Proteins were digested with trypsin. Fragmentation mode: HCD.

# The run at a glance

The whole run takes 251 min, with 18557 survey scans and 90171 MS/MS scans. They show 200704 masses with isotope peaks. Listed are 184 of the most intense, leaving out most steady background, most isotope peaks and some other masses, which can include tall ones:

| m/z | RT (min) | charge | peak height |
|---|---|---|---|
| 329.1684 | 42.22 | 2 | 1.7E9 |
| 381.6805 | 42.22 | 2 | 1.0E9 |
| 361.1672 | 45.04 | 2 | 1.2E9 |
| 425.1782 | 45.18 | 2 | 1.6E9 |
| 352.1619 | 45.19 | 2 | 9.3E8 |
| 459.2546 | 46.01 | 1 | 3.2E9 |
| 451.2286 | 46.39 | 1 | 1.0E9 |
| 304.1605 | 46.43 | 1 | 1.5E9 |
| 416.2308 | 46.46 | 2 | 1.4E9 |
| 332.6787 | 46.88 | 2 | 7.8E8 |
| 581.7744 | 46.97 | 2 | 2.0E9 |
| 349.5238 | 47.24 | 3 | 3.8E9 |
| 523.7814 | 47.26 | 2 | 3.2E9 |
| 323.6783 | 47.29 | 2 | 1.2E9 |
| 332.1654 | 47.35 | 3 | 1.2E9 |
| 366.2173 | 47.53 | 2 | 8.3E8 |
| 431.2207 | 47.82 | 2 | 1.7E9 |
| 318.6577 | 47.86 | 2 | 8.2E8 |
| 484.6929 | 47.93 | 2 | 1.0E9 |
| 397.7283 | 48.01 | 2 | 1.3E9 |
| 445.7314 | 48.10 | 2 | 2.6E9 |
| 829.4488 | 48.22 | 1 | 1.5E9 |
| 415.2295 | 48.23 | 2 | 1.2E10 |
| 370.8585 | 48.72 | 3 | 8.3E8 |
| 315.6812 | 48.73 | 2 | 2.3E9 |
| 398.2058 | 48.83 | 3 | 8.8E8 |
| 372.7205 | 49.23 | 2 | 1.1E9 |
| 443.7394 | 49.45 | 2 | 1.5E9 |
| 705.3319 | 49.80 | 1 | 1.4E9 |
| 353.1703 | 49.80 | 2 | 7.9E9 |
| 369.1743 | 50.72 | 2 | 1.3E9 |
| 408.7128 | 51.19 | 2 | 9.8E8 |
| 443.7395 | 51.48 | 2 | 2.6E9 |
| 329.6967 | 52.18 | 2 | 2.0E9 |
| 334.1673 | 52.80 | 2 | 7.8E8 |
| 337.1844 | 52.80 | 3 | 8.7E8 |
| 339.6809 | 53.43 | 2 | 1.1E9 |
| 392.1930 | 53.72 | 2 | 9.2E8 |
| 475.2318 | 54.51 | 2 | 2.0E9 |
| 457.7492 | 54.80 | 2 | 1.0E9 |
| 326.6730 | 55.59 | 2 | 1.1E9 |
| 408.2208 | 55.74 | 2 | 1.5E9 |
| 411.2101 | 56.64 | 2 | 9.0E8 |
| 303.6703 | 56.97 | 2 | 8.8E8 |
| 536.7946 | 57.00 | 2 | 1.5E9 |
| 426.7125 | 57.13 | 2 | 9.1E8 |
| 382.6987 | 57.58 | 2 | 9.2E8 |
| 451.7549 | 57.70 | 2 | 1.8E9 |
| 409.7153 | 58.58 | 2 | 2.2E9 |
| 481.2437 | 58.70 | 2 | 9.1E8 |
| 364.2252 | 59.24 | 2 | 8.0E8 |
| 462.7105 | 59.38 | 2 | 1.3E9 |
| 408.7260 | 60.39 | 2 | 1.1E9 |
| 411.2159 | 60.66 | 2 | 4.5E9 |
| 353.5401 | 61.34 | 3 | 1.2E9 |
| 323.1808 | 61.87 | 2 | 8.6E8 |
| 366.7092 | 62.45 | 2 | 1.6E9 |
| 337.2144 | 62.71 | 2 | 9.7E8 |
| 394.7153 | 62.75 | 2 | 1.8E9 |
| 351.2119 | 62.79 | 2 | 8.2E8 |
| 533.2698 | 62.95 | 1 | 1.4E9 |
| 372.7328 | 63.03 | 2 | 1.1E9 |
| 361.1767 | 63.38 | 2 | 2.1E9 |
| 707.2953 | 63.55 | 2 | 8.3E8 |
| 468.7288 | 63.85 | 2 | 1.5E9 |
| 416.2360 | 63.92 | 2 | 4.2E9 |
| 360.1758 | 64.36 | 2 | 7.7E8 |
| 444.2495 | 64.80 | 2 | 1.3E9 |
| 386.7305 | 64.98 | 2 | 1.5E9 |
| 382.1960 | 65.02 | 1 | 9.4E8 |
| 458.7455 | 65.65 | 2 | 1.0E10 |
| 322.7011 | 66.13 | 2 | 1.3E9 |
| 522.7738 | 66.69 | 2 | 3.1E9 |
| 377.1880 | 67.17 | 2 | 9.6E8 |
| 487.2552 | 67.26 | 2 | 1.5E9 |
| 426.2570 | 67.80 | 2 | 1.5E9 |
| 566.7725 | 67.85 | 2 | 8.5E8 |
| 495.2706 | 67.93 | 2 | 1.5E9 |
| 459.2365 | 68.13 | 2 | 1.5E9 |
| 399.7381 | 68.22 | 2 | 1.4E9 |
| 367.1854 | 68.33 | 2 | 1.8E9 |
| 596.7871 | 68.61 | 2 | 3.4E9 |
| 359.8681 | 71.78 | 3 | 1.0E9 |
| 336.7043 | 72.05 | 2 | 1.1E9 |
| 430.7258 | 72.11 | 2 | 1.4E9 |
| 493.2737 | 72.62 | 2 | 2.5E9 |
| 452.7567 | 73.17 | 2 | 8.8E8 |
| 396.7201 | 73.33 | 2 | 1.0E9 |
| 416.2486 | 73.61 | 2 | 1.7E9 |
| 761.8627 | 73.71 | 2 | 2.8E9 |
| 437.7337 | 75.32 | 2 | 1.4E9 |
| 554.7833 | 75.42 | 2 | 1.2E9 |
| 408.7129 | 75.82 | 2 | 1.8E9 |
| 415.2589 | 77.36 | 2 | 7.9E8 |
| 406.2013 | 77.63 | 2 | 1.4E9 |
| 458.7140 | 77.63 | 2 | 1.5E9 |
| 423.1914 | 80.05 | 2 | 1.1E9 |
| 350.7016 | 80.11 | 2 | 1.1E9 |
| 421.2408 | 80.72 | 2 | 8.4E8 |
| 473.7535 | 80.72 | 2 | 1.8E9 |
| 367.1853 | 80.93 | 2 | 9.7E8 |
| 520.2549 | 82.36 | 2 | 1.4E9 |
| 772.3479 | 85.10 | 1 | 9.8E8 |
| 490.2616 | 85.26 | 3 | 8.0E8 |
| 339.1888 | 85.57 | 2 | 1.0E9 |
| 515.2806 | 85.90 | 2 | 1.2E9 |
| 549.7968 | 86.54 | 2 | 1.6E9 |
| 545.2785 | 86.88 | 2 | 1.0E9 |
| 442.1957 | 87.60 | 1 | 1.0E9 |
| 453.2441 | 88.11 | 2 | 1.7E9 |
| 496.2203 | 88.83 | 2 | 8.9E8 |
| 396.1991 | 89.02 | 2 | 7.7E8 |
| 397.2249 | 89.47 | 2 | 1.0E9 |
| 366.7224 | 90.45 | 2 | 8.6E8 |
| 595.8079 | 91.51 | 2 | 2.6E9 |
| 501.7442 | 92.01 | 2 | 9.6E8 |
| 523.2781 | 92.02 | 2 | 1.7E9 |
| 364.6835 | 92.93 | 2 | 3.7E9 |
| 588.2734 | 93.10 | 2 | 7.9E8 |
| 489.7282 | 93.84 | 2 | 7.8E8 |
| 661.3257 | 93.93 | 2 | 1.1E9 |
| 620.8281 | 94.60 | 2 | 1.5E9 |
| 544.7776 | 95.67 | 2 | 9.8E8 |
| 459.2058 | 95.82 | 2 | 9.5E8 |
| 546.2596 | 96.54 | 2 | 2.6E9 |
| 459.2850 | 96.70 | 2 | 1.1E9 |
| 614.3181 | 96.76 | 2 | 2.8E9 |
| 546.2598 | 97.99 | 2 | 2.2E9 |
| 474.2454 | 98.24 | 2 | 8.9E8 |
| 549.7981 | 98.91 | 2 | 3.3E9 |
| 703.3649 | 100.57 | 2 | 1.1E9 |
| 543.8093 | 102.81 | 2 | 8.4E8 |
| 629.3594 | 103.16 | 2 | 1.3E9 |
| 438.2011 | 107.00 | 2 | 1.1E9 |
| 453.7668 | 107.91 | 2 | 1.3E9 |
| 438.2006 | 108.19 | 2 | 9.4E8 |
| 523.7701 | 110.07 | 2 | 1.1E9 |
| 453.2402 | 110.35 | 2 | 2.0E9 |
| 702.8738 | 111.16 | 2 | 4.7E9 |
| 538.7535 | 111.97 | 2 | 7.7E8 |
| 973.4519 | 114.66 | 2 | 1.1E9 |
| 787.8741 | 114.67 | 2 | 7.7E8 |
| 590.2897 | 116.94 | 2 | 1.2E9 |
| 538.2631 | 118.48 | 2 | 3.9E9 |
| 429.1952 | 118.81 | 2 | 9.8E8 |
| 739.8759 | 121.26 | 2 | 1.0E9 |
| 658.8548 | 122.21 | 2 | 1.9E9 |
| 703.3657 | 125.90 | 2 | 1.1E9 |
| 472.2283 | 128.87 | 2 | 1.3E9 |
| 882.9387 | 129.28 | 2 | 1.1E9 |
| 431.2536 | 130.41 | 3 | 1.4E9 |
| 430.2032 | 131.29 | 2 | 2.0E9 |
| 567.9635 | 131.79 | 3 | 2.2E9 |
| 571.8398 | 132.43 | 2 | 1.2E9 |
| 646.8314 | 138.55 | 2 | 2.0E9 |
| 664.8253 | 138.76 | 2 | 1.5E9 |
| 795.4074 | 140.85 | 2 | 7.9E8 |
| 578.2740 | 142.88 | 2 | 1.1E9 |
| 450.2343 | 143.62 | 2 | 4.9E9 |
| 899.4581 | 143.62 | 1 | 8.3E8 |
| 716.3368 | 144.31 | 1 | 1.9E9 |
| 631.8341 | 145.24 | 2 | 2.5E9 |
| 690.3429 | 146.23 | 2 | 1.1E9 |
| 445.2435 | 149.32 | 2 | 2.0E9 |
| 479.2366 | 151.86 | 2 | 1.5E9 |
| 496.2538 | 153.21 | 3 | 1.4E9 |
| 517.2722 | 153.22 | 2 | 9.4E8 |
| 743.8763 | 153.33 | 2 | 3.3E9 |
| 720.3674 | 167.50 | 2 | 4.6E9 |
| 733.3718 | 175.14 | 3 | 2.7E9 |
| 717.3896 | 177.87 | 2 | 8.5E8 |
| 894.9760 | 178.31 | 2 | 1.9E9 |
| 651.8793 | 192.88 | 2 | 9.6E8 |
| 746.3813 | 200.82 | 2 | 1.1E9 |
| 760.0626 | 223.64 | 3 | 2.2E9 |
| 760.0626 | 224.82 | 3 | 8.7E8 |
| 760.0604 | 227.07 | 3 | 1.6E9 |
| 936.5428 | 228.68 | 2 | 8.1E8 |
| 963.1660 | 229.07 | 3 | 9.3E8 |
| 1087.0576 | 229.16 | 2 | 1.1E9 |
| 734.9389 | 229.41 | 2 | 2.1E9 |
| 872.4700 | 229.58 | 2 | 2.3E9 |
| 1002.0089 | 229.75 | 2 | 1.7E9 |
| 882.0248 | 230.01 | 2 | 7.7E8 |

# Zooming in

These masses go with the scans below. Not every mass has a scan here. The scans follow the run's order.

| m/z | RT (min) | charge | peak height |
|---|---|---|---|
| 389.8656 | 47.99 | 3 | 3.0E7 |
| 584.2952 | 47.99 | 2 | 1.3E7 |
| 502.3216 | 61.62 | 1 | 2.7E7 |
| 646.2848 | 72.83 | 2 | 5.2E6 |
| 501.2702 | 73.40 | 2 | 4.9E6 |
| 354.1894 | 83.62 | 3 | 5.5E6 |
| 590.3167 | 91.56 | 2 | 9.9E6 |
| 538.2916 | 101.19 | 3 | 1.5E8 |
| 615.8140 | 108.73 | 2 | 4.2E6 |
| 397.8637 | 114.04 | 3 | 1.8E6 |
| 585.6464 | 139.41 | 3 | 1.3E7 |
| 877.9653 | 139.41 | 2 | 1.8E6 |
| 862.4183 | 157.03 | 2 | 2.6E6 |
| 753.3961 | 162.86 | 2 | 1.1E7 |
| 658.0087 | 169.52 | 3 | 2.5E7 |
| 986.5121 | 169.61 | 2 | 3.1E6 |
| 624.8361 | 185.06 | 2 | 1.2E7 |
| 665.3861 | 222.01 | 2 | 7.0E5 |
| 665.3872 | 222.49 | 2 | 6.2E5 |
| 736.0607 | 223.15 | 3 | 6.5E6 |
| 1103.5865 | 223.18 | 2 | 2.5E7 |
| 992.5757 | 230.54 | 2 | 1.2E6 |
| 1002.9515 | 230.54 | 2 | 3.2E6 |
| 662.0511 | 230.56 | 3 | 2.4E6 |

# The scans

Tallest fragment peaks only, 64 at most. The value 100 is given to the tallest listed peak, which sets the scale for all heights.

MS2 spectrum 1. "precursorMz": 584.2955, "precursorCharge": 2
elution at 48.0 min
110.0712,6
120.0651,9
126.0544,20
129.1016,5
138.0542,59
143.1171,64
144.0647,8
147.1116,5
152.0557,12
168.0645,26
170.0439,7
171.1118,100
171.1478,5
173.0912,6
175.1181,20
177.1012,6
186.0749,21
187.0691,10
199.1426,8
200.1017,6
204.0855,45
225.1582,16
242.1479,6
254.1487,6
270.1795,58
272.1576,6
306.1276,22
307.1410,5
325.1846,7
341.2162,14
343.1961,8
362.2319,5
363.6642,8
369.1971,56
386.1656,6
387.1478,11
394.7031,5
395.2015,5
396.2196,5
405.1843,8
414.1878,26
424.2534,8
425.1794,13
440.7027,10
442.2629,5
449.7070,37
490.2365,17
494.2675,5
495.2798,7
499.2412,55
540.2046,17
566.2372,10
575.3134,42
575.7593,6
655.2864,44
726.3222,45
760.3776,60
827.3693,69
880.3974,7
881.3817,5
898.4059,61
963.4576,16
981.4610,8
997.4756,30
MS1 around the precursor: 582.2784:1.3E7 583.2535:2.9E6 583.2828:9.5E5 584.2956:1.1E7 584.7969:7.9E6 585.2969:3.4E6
Sequences that fit: {"AVVATAGNDH[+57.0215]R": 0.75}
Peak annotations:
110.0712	imm(H)
143.1171	a2
171.1118	b2
171.1478	int VV-CO
173.0912	int AT
175.1181	y1
199.1426	int VV
254.1487	int VAT-H2O
270.1795	b3
272.1576	int VAT
341.2162	b4
343.1961	int VATA
363.6642	y6++
369.1971	y2
405.1843	y7-H2O++
414.1878	y7++
424.2534	b5-H2O
440.7027	y8-H2O++
442.2629	b5
449.7070	y8++
490.2365	y9-H2O++
499.2412	y9++
655.2864	y5
726.3222	y6
827.3693	y7
880.3974	y8-H2O
881.3817	y8-NH3
898.4059	y8
997.4756	y9

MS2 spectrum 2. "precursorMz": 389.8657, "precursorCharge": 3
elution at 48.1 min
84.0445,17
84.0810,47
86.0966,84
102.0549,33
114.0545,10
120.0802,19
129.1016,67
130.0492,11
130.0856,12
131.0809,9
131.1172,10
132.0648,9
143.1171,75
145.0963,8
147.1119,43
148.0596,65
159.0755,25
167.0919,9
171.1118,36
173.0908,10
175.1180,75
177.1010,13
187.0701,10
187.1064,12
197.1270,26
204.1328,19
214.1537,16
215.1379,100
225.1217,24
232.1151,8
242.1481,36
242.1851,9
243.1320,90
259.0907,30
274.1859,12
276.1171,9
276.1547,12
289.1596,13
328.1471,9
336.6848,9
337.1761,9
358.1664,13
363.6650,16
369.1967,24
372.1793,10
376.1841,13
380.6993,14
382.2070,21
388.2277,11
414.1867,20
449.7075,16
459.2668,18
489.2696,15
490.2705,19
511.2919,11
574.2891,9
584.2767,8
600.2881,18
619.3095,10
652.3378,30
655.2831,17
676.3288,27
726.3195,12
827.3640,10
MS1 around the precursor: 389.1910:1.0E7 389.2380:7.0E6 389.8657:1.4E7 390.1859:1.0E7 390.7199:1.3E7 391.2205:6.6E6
Sequences that fit: {"AVVATAGNDH[+57.0215]R": 0.90}
Peak annotations:
143.1171	a2
171.1118	b2
175.1180	y1
242.1851	a3
328.1471	y5++
363.6650	y6++
369.1967	y2
414.1867	y7++
449.7075	y8++
655.2831	y5
726.3195	y6
827.3640	y7

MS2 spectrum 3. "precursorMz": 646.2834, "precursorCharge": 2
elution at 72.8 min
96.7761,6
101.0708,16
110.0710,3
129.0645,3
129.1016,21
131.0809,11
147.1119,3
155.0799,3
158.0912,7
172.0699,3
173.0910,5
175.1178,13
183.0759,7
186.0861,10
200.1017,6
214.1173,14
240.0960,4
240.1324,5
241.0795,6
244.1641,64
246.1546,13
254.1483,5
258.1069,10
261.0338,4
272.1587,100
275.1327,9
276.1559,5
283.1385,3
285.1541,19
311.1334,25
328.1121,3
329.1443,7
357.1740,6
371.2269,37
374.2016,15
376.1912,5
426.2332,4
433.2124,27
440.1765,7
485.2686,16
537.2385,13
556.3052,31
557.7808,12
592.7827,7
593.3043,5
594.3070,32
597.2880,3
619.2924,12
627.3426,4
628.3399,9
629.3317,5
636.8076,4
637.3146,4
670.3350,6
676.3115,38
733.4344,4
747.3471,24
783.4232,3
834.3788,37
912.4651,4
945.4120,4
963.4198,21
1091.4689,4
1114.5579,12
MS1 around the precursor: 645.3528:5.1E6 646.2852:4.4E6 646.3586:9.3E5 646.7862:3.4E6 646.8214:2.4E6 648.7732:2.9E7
Sequences that fit: {"EAQESAGWGSNR": 0.99}
Peak annotations:
101.0708	imm(Q)
158.0912	y1-NH3
173.0910	a2
175.1178	y1
183.0759	b2-H2O
311.1334	b3-H2O
329.1443	b3
376.1912	y3
433.2124	y4
440.1765	b4-H2O
537.2385	y10-H2O++
619.2924	y5
676.3115	y6
747.3471	y7
834.3788	y8
945.4120	y9-H2O
963.4198	y9
1091.4689	y10

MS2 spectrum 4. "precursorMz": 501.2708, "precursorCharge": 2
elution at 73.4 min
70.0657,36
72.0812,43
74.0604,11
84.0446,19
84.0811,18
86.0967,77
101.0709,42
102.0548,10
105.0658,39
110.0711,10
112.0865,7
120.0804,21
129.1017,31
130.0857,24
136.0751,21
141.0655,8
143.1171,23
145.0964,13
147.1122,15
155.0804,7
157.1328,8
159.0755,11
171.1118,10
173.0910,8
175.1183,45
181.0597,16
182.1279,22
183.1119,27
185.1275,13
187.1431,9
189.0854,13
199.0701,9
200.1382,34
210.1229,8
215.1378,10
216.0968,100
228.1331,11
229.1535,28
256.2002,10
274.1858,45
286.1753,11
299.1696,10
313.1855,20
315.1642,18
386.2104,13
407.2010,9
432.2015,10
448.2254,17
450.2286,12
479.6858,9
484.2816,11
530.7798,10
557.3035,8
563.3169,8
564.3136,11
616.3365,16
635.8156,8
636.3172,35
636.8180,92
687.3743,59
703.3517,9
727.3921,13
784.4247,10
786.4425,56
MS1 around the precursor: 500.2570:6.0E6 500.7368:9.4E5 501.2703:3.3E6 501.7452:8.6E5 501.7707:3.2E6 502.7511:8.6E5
Sequences that fit: {"SQVAQVDVR": 0.98}
Peak annotations:
72.0812	imm(V)
84.0446	imm(Q-NH3)
101.0709	imm(Q)
112.0865	imm(R-NH3)
175.1183	y1
199.0701	b2-NH3
216.0968	b2
274.1858	y2
299.1696	int QVA
315.1642	b3
616.3365	y5
687.3743	y6
786.4425	y7

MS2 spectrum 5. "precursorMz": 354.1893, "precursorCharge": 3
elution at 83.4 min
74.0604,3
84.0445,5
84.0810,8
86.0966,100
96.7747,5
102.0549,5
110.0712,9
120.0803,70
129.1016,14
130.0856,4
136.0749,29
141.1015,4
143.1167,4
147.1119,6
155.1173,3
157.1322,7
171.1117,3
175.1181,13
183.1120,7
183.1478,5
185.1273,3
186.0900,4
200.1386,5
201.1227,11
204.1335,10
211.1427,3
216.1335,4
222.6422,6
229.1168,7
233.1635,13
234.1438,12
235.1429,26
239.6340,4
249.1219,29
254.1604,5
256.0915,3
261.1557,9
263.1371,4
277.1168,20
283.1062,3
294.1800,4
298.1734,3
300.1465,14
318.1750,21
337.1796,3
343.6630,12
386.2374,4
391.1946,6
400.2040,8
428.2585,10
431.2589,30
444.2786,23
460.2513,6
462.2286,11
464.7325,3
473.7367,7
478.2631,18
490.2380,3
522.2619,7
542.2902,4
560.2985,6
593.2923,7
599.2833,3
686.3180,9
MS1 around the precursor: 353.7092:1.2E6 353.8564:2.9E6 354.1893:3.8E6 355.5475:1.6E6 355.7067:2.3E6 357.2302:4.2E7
Sequences that fit: {"LFLSHASER at M+1": 0.99}
Peak annotations:
84.0445	imm(E-H2O)
86.0966	imm(L/I)
102.0549	imm(E)
110.0712	imm(H)
120.0803	imm(F)
175.1181	y1
183.1120	int LS-H2O
201.1227	int LS
233.1635	a2
261.1557	b2
300.1465	y5++
343.6630	y6++
391.1946	y3
400.2040	y7++
462.2286	y4
464.7325	y8-H2O++
473.7367	y8++
599.2833	y5
686.3180	y6

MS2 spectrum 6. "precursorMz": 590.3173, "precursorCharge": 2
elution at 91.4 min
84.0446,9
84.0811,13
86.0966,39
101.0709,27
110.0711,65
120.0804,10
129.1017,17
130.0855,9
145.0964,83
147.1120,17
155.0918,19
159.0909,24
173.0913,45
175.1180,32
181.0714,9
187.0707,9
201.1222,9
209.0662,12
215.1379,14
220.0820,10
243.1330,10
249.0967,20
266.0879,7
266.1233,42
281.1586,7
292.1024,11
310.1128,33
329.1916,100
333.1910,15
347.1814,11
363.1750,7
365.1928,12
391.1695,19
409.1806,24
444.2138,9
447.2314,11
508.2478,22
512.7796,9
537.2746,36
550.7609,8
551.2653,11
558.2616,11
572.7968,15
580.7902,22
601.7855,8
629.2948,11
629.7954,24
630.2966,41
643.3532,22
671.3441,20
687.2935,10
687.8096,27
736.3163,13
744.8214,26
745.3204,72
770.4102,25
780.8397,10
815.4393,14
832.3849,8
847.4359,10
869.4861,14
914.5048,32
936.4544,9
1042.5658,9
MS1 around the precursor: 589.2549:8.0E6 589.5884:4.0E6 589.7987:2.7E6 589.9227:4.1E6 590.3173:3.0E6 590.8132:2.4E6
Sequences that fit: {"HQVATPVNWK": 0.99}
Peak annotations:
84.0446	imm(Q-NH3)
84.0811	imm(K-NH3)
101.0709	imm(Q)
110.0711	imm(H)
129.1017	y1-H2O
130.0855	y1-NH3
147.1120	y1
159.0909	imm(W)
249.0967	b2-NH3
266.1233	b2
333.1910	y2
347.1814	b3-H2O
365.1928	b3
447.2314	y3
512.7796	y9-H2O++
537.2746	b5
643.3532	y5
815.4393	y7
847.4359	b8
914.5048	y8
1042.5658	y9

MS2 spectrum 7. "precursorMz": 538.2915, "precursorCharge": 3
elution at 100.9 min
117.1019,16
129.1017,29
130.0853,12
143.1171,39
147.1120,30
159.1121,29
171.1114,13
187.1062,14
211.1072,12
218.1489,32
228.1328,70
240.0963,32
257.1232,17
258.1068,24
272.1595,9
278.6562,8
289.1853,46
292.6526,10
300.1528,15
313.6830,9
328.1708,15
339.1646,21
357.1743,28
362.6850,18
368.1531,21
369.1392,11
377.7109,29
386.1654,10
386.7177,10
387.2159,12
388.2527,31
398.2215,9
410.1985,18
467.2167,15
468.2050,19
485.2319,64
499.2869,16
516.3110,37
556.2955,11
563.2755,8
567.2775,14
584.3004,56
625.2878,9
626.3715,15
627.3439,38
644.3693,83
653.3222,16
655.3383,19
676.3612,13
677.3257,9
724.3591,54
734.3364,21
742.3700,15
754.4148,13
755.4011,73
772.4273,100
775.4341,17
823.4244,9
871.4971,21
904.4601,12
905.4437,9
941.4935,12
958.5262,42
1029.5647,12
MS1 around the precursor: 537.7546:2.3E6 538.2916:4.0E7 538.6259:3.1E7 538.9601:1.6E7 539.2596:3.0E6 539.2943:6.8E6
Sequences that fit: no confident match

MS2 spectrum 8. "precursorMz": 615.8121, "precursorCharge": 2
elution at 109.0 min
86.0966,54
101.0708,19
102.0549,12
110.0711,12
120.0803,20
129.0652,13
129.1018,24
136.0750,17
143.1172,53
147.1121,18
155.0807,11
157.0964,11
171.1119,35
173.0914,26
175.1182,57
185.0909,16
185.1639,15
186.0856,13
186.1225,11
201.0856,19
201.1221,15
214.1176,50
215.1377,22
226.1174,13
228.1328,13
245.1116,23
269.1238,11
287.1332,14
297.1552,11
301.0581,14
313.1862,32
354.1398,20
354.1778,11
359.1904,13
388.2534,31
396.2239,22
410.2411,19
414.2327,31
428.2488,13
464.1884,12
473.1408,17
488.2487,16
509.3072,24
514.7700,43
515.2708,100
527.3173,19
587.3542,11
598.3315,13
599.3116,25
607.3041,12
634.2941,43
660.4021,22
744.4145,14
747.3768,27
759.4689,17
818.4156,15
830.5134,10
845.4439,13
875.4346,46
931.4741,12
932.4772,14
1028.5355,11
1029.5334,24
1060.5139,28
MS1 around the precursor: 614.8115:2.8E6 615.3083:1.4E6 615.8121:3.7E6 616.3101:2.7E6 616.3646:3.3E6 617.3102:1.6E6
Sequences that fit: {"AVGQGALGIEC[+57.0215]R": 0.99}
Peak annotations:
86.0966	imm(L/I)
101.0708	imm(Q)
102.0549	imm(E)
143.1172	a2
171.1119	b2
175.1182	y1
228.1328	b3
464.1884	y3
607.3041	prec-NH3++
634.2941	y5
747.3768	y6
818.4156	y7
875.4346	y8
1060.5139	y10

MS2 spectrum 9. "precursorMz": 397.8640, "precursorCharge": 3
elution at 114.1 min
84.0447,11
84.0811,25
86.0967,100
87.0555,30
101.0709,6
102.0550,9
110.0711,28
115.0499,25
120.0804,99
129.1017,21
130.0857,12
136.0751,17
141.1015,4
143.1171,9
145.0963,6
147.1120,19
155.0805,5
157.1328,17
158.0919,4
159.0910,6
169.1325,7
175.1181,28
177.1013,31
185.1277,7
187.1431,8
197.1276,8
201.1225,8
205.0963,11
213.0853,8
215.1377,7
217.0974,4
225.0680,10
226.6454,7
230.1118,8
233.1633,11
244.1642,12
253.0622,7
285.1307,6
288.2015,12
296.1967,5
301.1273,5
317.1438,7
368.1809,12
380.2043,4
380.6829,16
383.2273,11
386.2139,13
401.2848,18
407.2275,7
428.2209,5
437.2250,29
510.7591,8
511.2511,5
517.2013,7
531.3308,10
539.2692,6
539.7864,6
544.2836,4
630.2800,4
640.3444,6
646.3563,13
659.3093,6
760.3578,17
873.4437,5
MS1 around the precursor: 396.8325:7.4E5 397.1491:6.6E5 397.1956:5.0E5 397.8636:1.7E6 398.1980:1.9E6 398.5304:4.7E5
Sequences that fit: {"GGGFLTDHYPK": 0.99}
Peak annotations:
84.0811	imm(K-NH3)
86.0967	imm(L/I)
87.0555	a2
110.0711	imm(H)
115.0499	b2
120.0804	imm(F)
129.1017	y1-H2O
130.0857	y1-NH3
136.0751	imm(Y)
147.1120	y1
177.1013	int GF-CO
187.1431	int LT-CO
197.1276	int LT-H2O
205.0963	int GF
215.1377	int LT
244.1642	y2
301.1273	b4-H2O
380.6829	y6++
407.2275	y3
428.2209	y7-H2O++
437.2250	y7++
510.7591	y8++
517.2013	int TDHY
539.2692	y9++
544.2836	y4
630.2800	b7-H2O
659.3093	y5
760.3578	y6
873.4437	y7

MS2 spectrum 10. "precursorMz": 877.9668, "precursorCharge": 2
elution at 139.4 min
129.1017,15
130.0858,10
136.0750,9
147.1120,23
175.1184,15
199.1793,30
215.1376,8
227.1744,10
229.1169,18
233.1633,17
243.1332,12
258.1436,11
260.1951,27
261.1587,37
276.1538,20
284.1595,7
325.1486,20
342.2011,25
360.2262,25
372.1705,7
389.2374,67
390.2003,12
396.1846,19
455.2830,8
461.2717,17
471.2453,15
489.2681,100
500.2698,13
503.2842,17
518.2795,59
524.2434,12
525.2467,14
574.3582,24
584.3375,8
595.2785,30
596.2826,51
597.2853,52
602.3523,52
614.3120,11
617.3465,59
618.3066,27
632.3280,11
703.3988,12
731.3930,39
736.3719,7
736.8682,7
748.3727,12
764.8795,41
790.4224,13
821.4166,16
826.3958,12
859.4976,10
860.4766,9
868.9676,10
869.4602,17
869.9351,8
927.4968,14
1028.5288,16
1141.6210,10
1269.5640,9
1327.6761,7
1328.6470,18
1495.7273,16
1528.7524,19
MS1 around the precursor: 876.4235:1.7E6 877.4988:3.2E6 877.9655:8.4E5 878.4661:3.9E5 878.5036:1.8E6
Sequences that fit: {"LIGGSADLTHSNLTDIK": 0.99}
Peak annotations:
129.1017	y1-H2O
130.0858	y1-NH3
147.1120	y1
199.1793	a2
227.1744	b2
260.1951	y2
614.3120	b7
703.3988	y6
736.3719	y14++
736.8682	y14++ 13C
748.3727	b15++
764.8795	y15++
790.4224	y7
821.4166	y16++
868.9676	prec-H2O++
869.4602	prec-NH3++
927.4968	y8
1028.5288	y9
1141.6210	y10
1327.6761	y12
1495.7273	b15
1528.7524	y15

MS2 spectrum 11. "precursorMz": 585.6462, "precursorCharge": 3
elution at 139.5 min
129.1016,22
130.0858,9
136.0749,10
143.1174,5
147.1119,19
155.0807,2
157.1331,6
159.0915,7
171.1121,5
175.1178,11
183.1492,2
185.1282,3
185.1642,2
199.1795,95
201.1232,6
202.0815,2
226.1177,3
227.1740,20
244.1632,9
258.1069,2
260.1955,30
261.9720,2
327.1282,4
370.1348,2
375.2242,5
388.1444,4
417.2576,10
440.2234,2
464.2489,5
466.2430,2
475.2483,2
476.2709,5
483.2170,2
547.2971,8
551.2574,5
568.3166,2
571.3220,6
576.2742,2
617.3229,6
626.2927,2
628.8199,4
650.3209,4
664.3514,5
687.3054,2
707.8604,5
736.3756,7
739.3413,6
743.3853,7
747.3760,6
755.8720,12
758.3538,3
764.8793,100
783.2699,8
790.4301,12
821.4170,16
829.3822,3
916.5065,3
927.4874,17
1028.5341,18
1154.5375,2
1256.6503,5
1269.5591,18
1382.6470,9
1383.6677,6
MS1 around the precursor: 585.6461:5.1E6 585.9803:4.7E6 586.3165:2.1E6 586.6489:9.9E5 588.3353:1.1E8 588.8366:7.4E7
The same neutral mass as scan 10, in a different charge state and at about the same time. Shared peaks include that scan's y1, y2, y7, y8, y9, y14++, y15++ and y16++.
Sequences that fit: {"LIGGSADLTHSNLTDIK": 0.99}
Peak annotations:
129.1016	y1-H2O
130.0858	y1-NH3
143.1174	int IG-CO
147.1119	y1
171.1121	int IG
199.1795	a2
202.0815	int SN
227.1740	b2
260.1955	y2
375.2242	y3
464.2489	y8++
476.2709	y4
571.3220	y10++
628.8199	y11++
664.3514	y12++
707.8604	y13++
736.3756	y14++
755.8720	y15-H2O++
764.8793	y15++
790.4301	y7
821.4170	y16++
927.4874	y8
1028.5341	y9
1256.6503	y11

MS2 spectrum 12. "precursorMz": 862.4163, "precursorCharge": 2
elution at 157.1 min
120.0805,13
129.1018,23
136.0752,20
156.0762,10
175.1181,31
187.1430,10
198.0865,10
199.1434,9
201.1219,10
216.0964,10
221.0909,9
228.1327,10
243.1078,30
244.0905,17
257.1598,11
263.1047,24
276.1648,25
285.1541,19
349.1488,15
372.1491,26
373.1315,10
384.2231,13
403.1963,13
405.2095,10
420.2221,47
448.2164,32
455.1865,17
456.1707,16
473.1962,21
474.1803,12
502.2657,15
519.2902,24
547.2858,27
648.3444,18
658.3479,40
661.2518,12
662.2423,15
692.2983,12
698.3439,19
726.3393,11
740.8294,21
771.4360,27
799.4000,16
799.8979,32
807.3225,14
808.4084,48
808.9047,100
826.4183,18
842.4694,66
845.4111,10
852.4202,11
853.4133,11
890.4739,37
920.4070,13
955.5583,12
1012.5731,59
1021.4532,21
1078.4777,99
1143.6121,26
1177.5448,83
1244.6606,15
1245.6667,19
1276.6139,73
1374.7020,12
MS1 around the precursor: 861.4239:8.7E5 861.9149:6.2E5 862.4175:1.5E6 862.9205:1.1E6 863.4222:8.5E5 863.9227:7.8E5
Sequences that fit: {"YGAGVVVGTIDEEGMAR": 0.99}
Peak annotations:
136.0752	imm(Y)
175.1181	y1
221.0909	b2
228.1327	int AGV
285.1541	int GAGV
349.1488	b4
420.2221	a5
448.2164	b5
519.2902	a6
547.2858	b6
692.2983	y6
807.3225	y7
853.4133	prec-H2O++
920.4070	y8
1021.4532	y9
1078.4777	y10
1177.5448	y11
1276.6139	y12

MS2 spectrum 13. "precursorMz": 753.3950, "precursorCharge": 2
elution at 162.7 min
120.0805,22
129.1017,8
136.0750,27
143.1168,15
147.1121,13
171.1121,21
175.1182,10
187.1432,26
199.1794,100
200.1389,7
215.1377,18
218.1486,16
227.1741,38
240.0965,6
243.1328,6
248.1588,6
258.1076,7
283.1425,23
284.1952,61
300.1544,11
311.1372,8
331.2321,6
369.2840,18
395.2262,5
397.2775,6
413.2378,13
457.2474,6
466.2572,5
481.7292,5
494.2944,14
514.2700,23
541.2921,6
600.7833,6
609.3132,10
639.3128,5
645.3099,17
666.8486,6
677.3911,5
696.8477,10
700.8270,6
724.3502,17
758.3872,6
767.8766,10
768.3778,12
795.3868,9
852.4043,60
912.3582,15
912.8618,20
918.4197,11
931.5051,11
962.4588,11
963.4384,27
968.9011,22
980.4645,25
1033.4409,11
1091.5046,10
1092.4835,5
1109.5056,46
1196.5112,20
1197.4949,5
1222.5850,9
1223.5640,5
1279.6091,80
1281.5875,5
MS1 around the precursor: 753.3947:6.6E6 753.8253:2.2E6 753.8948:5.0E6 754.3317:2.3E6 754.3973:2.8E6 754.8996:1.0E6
Sequences that fit: {"IIGLEQGADDYLAK": 0.99}
Peak annotations:
129.1017	y1-H2O
136.0750	imm(Y)
143.1168	int IG-CO
147.1121	y1
171.1121	int IG
199.1794	a2
200.1389	y2-H2O
215.1377	int LE-CO
218.1486	y2
227.1741	b2
240.0965	int EQ-H2O
243.1328	int LE
258.1076	int EQ
284.1952	b3
300.1544	int GLE
331.2321	y3
369.2840	a4
397.2775	b4
413.2378	int IGLE
481.7292	y9-H2O++
494.2944	y4
696.8477	y13++
724.3502	y6
795.3868	y7
852.4043	y8
962.4588	y9-H2O
963.4384	y9-NH3
980.4645	y9
1092.4835	y10-NH3
1109.5056	y10
1222.5850	y11
1279.6091	y12

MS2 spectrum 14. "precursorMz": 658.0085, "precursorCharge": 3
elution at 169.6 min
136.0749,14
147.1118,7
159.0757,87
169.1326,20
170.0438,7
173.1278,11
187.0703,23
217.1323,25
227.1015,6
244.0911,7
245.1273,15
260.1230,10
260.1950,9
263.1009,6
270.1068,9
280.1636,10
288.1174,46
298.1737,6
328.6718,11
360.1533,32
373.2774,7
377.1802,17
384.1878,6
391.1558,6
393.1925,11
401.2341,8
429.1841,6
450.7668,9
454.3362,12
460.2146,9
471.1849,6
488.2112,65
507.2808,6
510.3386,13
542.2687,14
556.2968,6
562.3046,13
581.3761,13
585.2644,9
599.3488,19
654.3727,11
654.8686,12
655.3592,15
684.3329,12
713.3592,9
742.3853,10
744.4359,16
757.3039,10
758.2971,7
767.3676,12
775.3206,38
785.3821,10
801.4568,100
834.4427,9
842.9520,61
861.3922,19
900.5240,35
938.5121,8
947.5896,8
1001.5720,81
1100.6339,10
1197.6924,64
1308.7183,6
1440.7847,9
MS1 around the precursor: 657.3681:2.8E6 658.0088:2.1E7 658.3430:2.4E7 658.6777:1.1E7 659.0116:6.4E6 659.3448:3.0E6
Sequences that fit: {"SGE[+14.0157]PFDQPVTVGYAHILK": 0.55}
Peak annotations:
136.0749	imm(Y)
147.1118	y1
217.1323	int PF-CO
244.0911	int DQ
245.1273	int PF
260.1230	a3
260.1950	y2
263.1009	int FD
270.1068	b3-H2O
280.1636	int PVT-H2O
288.1174	b3
298.1737	int PVT
360.1533	int PFD
373.2774	y3
391.1558	int FDQ
401.2341	y7++
429.1841	int GYAH
450.7668	y8++
488.2112	int PFDQ
510.3386	y4
562.3046	y15+++
581.3761	y5
585.2644	int PFDQP
599.3488	y11++
654.3727	y12-H2O++
654.8686	y12-NH3++
684.3329	int PFDQPV
744.4359	y6
757.3039	b7-H2O
758.2971	b7-NH3
775.3206	b7
801.4568	y7
834.4427	y15-NH3++
842.9520	y15++
900.5240	y8
1001.5720	y9
1100.6339	y10
1197.6924	y11
1308.7183	y12-NH3
1440.7847	y13

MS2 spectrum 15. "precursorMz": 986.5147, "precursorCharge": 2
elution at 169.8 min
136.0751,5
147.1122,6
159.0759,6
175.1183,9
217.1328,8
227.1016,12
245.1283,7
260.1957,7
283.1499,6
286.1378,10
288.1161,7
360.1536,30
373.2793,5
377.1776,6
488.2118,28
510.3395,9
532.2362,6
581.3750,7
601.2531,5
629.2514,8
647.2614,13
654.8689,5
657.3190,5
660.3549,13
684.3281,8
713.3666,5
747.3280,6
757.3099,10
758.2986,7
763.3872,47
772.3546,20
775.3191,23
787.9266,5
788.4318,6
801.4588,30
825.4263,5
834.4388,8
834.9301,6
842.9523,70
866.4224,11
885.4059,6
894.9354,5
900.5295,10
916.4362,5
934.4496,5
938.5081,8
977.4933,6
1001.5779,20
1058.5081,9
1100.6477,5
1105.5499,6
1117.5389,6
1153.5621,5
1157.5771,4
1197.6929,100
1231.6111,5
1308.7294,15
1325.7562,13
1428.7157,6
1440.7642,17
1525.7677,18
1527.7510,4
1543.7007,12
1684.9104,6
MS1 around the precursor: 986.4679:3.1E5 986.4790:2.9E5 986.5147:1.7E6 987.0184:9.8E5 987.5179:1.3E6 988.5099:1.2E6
Sequences that fit: {"SGE[+14.0157]PFDQPVTVGYAHILK": 0.75}
Peak annotations:
136.0751	imm(Y)
147.1122	y1
217.1328	int PF-CO
245.1283	int PF
260.1957	y2
288.1161	b3
360.1536	int PFD
373.2793	y3
488.2118	int PFDQ
510.3395	y4
532.2362	b5
581.3750	y5
629.2514	b6-H2O
647.2614	b6
654.8689	y12-NH3++
684.3281	int PFDQPV
747.3280	a7
757.3099	b7-H2O
758.2986	b7-NH3
775.3191	b7
801.4588	y7
834.4388	y15-NH3++
842.9523	y15++
900.5295	y8
977.4933	prec-H2O++
1001.5779	y9
1100.6477	y10
1153.5621	b11-H2O
1197.6929	y11
1308.7294	y12-NH3
1325.7562	y12
1440.7642	y13
1684.9104	y15

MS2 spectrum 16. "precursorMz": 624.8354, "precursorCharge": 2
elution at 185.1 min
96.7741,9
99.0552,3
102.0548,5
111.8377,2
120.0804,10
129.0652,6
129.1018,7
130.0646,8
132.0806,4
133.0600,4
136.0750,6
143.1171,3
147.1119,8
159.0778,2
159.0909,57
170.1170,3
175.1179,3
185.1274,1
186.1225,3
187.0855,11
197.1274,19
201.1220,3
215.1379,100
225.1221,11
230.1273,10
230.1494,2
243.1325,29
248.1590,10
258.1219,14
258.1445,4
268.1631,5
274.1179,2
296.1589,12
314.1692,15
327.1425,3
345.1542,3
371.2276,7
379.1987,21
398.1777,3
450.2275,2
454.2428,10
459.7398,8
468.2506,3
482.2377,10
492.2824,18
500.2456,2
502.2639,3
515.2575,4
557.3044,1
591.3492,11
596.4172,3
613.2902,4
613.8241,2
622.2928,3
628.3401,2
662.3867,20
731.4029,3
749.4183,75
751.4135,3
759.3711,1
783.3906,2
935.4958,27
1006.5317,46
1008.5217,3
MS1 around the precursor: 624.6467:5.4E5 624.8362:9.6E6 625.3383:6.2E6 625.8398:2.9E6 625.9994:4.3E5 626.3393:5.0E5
Sequences that fit: {"EIAWSAVIMTK": 0.99}
Peak annotations:
102.0548	a1
129.1018	y1-H2O
147.1119	y1
159.0909	imm(W)
185.1274	int IA
215.1379	a2
225.1221	b2-H2O
230.1273	int AW-CO
230.1494	y2-H2O
243.1325	b2
248.1590	y2
258.1219	int AW
258.1445	int SAV
274.1179	int WS
296.1589	b3-H2O
314.1692	b3
327.1425	int AWS-H2O
345.1542	int AWS
371.2276	int SAVI
379.1987	y3
459.7398	y8-NH3++
468.2506	y8++
482.2377	b4-H2O
492.2824	y4
500.2456	b4
591.3492	y5
662.3867	y6
731.4029	y7-H2O
749.4183	y7
935.4958	y8
1006.5317	y9

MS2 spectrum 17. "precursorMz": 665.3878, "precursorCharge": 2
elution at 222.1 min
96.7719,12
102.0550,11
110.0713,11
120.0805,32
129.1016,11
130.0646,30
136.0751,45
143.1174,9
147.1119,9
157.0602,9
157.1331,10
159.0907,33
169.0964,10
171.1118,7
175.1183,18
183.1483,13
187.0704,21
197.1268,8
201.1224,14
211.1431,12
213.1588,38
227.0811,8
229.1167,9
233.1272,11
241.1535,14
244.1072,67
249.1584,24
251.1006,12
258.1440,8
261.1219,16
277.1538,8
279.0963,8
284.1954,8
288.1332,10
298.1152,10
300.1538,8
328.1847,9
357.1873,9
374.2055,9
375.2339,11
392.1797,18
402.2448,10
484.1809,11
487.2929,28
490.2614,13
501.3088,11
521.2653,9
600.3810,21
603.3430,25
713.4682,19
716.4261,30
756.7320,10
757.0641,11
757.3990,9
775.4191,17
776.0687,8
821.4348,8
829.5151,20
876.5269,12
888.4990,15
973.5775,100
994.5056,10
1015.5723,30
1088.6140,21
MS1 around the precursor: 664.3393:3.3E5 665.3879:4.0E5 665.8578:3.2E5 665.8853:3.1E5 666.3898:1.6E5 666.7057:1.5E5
Sequences that fit: {"WGLPYIVVGGLR": 0.99}
Peak annotations:
136.0751	imm(Y)
159.0907	imm(W)
175.1183	y1
244.1072	b2
357.1873	b3
374.2055	int LPY
402.2448	y4
487.2929	y9++
501.3088	y5
600.3810	y6
713.4682	y7
876.5269	y8
973.5775	y9

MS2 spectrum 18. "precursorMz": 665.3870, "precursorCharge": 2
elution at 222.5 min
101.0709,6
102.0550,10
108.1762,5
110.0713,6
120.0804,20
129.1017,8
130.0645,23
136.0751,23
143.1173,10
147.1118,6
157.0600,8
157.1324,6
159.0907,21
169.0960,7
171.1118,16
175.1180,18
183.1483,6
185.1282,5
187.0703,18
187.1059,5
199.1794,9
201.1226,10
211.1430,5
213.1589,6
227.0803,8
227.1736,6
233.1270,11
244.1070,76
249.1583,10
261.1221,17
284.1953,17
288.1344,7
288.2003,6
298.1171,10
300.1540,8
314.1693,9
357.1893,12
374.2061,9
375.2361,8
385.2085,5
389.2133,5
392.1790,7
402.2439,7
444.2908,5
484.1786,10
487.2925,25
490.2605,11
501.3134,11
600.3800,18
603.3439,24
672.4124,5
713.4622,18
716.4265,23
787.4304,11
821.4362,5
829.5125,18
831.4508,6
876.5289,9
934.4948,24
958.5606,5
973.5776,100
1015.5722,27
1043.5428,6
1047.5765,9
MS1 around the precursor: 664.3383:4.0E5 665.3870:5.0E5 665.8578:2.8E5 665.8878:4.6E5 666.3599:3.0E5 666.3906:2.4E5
The same precursor as scan 17 and at about the same time. Recurring here: that scan's y1, y4, y5, y6, y7, y8, y9 and y9++.
Sequences that fit: {"WGLPYIVVGGLR": 0.99}
Peak annotations:
136.0751	imm(Y)
159.0907	imm(W)
175.1180	y1
244.1070	b2
288.2003	y2
357.1893	b3
374.2061	int LPY
402.2439	y4
487.2925	y9++
501.3134	y5
600.3800	y6
713.4622	y7
876.5289	y8
973.5776	y9

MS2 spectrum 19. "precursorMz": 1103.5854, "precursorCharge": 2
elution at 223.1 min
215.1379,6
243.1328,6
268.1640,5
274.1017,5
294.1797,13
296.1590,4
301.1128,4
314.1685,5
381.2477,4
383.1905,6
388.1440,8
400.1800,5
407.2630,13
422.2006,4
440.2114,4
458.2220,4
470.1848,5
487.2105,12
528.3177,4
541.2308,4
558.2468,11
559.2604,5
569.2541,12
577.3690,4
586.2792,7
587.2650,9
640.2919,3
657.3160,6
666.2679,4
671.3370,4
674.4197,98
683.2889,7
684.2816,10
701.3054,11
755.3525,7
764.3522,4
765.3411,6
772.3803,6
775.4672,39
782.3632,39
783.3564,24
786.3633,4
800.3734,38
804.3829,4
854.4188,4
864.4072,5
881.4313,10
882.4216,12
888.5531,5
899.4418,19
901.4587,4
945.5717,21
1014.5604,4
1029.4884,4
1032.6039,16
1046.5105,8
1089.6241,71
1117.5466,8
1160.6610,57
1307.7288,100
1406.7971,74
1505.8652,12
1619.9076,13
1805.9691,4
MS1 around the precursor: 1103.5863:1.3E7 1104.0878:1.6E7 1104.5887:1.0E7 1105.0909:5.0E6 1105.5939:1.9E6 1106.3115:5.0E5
Sequences that fit: {"ELASGENVVFAGSGITPGLLFK": 0.99}
Peak annotations:
215.1379	a2
243.1328	b2
268.1640	int PGL
274.1017	int SGE
294.1797	y2
296.1590	b3-H2O
301.1128	int GEN
314.1685	b3
381.2477	int PGLL
383.1905	b4-H2O
388.1440	int SGEN
400.1800	int GENV
407.2630	y3
440.2114	b5-H2O
458.2220	b5
528.3177	int PGLLF
569.2541	b6-H2O
577.3690	y5
587.2650	b6
674.4197	y6
683.2889	b7-H2O
684.2816	b7-NH3
701.3054	b7
772.3803	a8
775.4672	y7
782.3632	b8-H2O
800.3734	b8
881.4313	b9-H2O
882.4216	b9-NH3
888.5531	y8
899.4418	b9
945.5717	y9
1029.4884	b10-NH3
1032.6039	y10
1046.5105	b10
1089.6241	y11
1117.5466	b11
1160.6610	y12
1307.7288	y13
1406.7971	y14
1505.8652	y15
1619.9076	y16
1805.9691	y18

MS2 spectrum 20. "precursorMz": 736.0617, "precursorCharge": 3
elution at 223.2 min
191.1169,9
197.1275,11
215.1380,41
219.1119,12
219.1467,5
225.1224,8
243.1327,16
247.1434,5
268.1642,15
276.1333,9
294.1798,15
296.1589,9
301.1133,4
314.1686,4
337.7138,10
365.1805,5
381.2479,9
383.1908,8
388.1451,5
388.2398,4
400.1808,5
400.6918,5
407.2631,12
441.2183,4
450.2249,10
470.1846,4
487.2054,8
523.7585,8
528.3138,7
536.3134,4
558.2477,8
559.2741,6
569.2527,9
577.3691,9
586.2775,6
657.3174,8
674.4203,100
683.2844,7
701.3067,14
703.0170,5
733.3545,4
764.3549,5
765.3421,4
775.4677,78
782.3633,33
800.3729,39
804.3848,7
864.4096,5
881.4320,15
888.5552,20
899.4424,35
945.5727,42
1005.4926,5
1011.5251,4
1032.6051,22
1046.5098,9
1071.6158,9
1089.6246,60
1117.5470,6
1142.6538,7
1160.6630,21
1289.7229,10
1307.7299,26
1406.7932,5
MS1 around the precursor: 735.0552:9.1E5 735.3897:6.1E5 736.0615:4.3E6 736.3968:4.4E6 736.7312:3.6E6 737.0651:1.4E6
The same neutral mass as scan 19, in a different charge state and at about the same time. Recurring here: that scan's y7, y8, y9, y10, y11, y12, y13 and y14.
Sequences that fit: {"ELASGENVVFAGSGITPGLLFK": 0.99}
Peak annotations:
191.1169	int FA-CO
215.1380	a2
219.1119	int FA
219.1467	int VF-CO
225.1224	b2-H2O
243.1327	b2
247.1434	int VF
268.1642	int PGL
276.1333	int FAG
294.1798	y2
296.1589	b3-H2O
301.1133	int GEN
314.1686	b3
337.7138	y6++
381.2479	int PGLL
383.1908	b4-H2O
388.1451	int SGEN
388.2398	y7++
400.1808	int GENV
407.2631	y3
528.3138	int PGLLF
536.3134	y11-H2O++
569.2527	b6-H2O
577.3691	y5
674.4203	y6
701.3067	b7
775.4677	y7
782.3633	b8-H2O
800.3729	b8
881.4320	b9-H2O
888.5552	y8
899.4424	b9
945.5727	y9
1032.6051	y10
1046.5098	b10
1071.6158	y11-H2O
1089.6246	y11
1117.5470	b11
1142.6538	y12-H2O
1160.6630	y12
1289.7229	y13-H2O
1307.7299	y13
1406.7932	y14

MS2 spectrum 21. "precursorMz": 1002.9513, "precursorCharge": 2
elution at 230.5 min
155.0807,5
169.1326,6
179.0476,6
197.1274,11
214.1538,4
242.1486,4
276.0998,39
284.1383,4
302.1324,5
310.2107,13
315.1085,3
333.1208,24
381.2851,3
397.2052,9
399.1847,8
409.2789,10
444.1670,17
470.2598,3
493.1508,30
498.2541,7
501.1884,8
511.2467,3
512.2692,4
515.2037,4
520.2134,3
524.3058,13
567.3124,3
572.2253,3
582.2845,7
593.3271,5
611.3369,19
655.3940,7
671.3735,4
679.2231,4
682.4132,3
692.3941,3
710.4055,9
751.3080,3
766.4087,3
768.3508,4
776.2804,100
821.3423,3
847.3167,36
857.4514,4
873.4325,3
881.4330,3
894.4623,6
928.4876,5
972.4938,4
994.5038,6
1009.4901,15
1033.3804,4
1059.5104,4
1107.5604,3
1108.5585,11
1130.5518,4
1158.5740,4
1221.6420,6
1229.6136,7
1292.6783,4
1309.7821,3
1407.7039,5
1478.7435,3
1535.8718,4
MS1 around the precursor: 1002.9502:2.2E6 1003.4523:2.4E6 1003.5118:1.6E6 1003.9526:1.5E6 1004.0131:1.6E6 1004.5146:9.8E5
Sequences that fit: {"SDVPVLVDFWAPWC[+57.0215]GPC[+57.0215]": 0.99}
Peak annotations:
155.0807	int GP
169.1326	int VP-CO
179.0476	y1
197.1274	int VP
276.0998	y2
284.1383	int PW
302.1324	b3
310.2107	int PVL
315.1085	y3-H2O
333.1208	y3
399.1847	b4
409.2789	int VPVL
444.1670	int PWC[+57.0215]
470.2598	a5
493.1508	y4
498.2541	b5
501.1884	int PWC[+57.0215]G
515.2037	int APWC[+57.0215]
520.2134	int DFWA
524.3058	int PVLVD
593.3271	b6-H2O
611.3369	b6
671.3735	int PVLVDF
679.2231	y5
682.4132	a7
692.3941	b7-H2O
710.4055	b7
776.2804	y6
847.3167	y7
972.4938	b9
1158.5740	b10
1229.6136	b11

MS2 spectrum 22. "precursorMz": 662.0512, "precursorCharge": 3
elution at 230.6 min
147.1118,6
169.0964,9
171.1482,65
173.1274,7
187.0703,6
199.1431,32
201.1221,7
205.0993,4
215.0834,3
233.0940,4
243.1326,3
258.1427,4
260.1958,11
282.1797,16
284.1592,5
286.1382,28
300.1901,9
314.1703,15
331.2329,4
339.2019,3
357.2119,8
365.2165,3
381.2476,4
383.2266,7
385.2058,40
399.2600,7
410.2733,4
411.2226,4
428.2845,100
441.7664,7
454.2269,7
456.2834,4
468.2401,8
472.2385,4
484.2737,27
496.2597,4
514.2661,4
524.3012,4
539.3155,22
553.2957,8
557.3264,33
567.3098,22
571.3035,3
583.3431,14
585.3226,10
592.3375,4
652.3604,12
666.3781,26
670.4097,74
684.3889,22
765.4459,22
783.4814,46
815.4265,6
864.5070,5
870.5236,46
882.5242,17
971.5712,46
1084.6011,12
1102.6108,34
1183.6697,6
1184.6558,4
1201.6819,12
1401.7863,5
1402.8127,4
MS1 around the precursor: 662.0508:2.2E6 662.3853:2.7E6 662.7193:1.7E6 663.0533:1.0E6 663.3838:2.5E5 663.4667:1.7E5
Sequences that fit: {"VVDAVVSLVMTSLLEPALK": 0.99}
Peak annotations:
147.1118	y1
169.0964	int PA
171.1482	a2
173.1274	int SL-CO
187.0703	int DA
199.1431	b2
201.1221	int SL
205.0993	int MT-CO
215.0834	int MT-H2O
233.0940	int MT
243.1326	int LE
260.1958	y2
282.1797	int PAL
286.1382	int VDA
300.1901	int VSL
314.1703	b3
331.2329	y3
357.2119	a4
385.2058	b4
399.2600	int VVSL
410.2733	y4-H2O
411.2226	int LEPA
428.2845	y4
484.2737	b5
539.3155	y5-H2O
557.3264	y5
583.3431	b6
592.3375	y11-H2O++
652.3604	b7-H2O
670.4097	y6
765.4459	b8-H2O
864.5070	b9-H2O
870.5236	y8
882.5242	b9
971.5712	y9
1084.6011	y10-H2O
1102.6108	y10
1183.6697	y11-H2O
1184.6558	y11-NH3
1201.6819	y11
1401.7863	y13

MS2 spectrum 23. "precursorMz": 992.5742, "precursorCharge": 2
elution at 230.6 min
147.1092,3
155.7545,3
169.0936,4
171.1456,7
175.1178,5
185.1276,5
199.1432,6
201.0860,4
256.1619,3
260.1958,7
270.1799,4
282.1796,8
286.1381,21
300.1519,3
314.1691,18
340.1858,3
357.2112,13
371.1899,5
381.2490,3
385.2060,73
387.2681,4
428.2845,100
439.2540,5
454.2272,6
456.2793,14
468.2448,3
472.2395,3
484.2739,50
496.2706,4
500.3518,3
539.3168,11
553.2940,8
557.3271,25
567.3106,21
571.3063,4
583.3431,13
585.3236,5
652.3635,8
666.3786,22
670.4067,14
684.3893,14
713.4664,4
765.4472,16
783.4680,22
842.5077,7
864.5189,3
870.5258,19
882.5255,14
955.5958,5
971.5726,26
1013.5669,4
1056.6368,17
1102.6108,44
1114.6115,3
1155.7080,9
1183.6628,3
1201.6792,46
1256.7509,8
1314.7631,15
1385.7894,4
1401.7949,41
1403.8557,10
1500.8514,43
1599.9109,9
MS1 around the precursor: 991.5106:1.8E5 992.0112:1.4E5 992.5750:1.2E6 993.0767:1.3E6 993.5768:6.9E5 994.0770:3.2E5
The same neutral mass as scan 22, in a different charge state and at about the same time. Shared peaks include scan 22's y4, y5, y6, y8, y9, y10, y11 and y13.
Sequences that fit: {"VVDAVVSLVMTSLLEPALK": 0.99}
Peak annotations:
171.1456	a2
185.1276	int AL
199.1432	b2
260.1958	y2
270.1799	int AVV
282.1796	int PAL
286.1381	int VDA
314.1691	b3
340.1858	int LEP
357.2112	a4
385.2060	b4
428.2845	y4
456.2793	a5
484.2739	b5
539.3168	y5-H2O
557.3271	y5
583.3431	b6
652.3635	b7-H2O
670.4067	y6
765.4472	b8-H2O
864.5189	b9-H2O
870.5258	y8
882.5255	b9
971.5726	y9
1013.5669	b10
1102.6108	y10
1114.6115	b11
1183.6628	y11-H2O
1201.6792	y11
1314.7631	y12
1401.7949	y13
1500.8514	y14

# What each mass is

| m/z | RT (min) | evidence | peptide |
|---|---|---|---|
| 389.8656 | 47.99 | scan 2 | AVVATAGNDH[+57.0215]R |
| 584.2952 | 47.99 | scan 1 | AVVATAGNDH[+57.0215]R (uncertain) |
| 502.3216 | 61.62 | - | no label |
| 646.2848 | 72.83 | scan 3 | EAQESAGWGSNR |
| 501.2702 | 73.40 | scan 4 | SQVAQVDVR |
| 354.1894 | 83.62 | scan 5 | LFLSHASER at M+1 |
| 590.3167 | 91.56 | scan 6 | HQVATPVNWK |
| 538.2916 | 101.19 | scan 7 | no label |
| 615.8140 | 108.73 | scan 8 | AVGQGALGIEC[+57.0215]R |
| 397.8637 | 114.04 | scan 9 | GGGFLTDHYPK |
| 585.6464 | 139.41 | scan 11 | LIGGSADLTHSNLTDIK |
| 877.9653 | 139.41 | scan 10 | LIGGSADLTHSNLTDIK |
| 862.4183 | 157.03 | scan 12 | YGAGVVVGTIDEEGMAR |
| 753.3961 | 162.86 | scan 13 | IIGLEQGADDYLAK |
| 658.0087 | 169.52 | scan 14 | SGE[+14.0157]PFDQPVTVGYAHILK (uncertain) |
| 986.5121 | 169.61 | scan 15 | SGE[+14.0157]PFDQPVTVGYAHILK (uncertain) |
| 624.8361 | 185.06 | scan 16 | EIAWSAVIMTK |
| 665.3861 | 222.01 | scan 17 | WGLPYIVVGGLR |
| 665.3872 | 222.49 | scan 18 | WGLPYIVVGGLR |
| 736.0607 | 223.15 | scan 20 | ELASGENVVFAGSGITPGLLFK |
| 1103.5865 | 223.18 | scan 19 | ELASGENVVFAGSGITPGLLFK |
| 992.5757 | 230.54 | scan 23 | VVDAVVSLVMTSLLEPALK |
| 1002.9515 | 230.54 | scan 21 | SDVPVLVDFWAPWC[+57.0215]GPC[+57.0215] |
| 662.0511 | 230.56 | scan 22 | VVDAVVSLVMTSLLEPALK |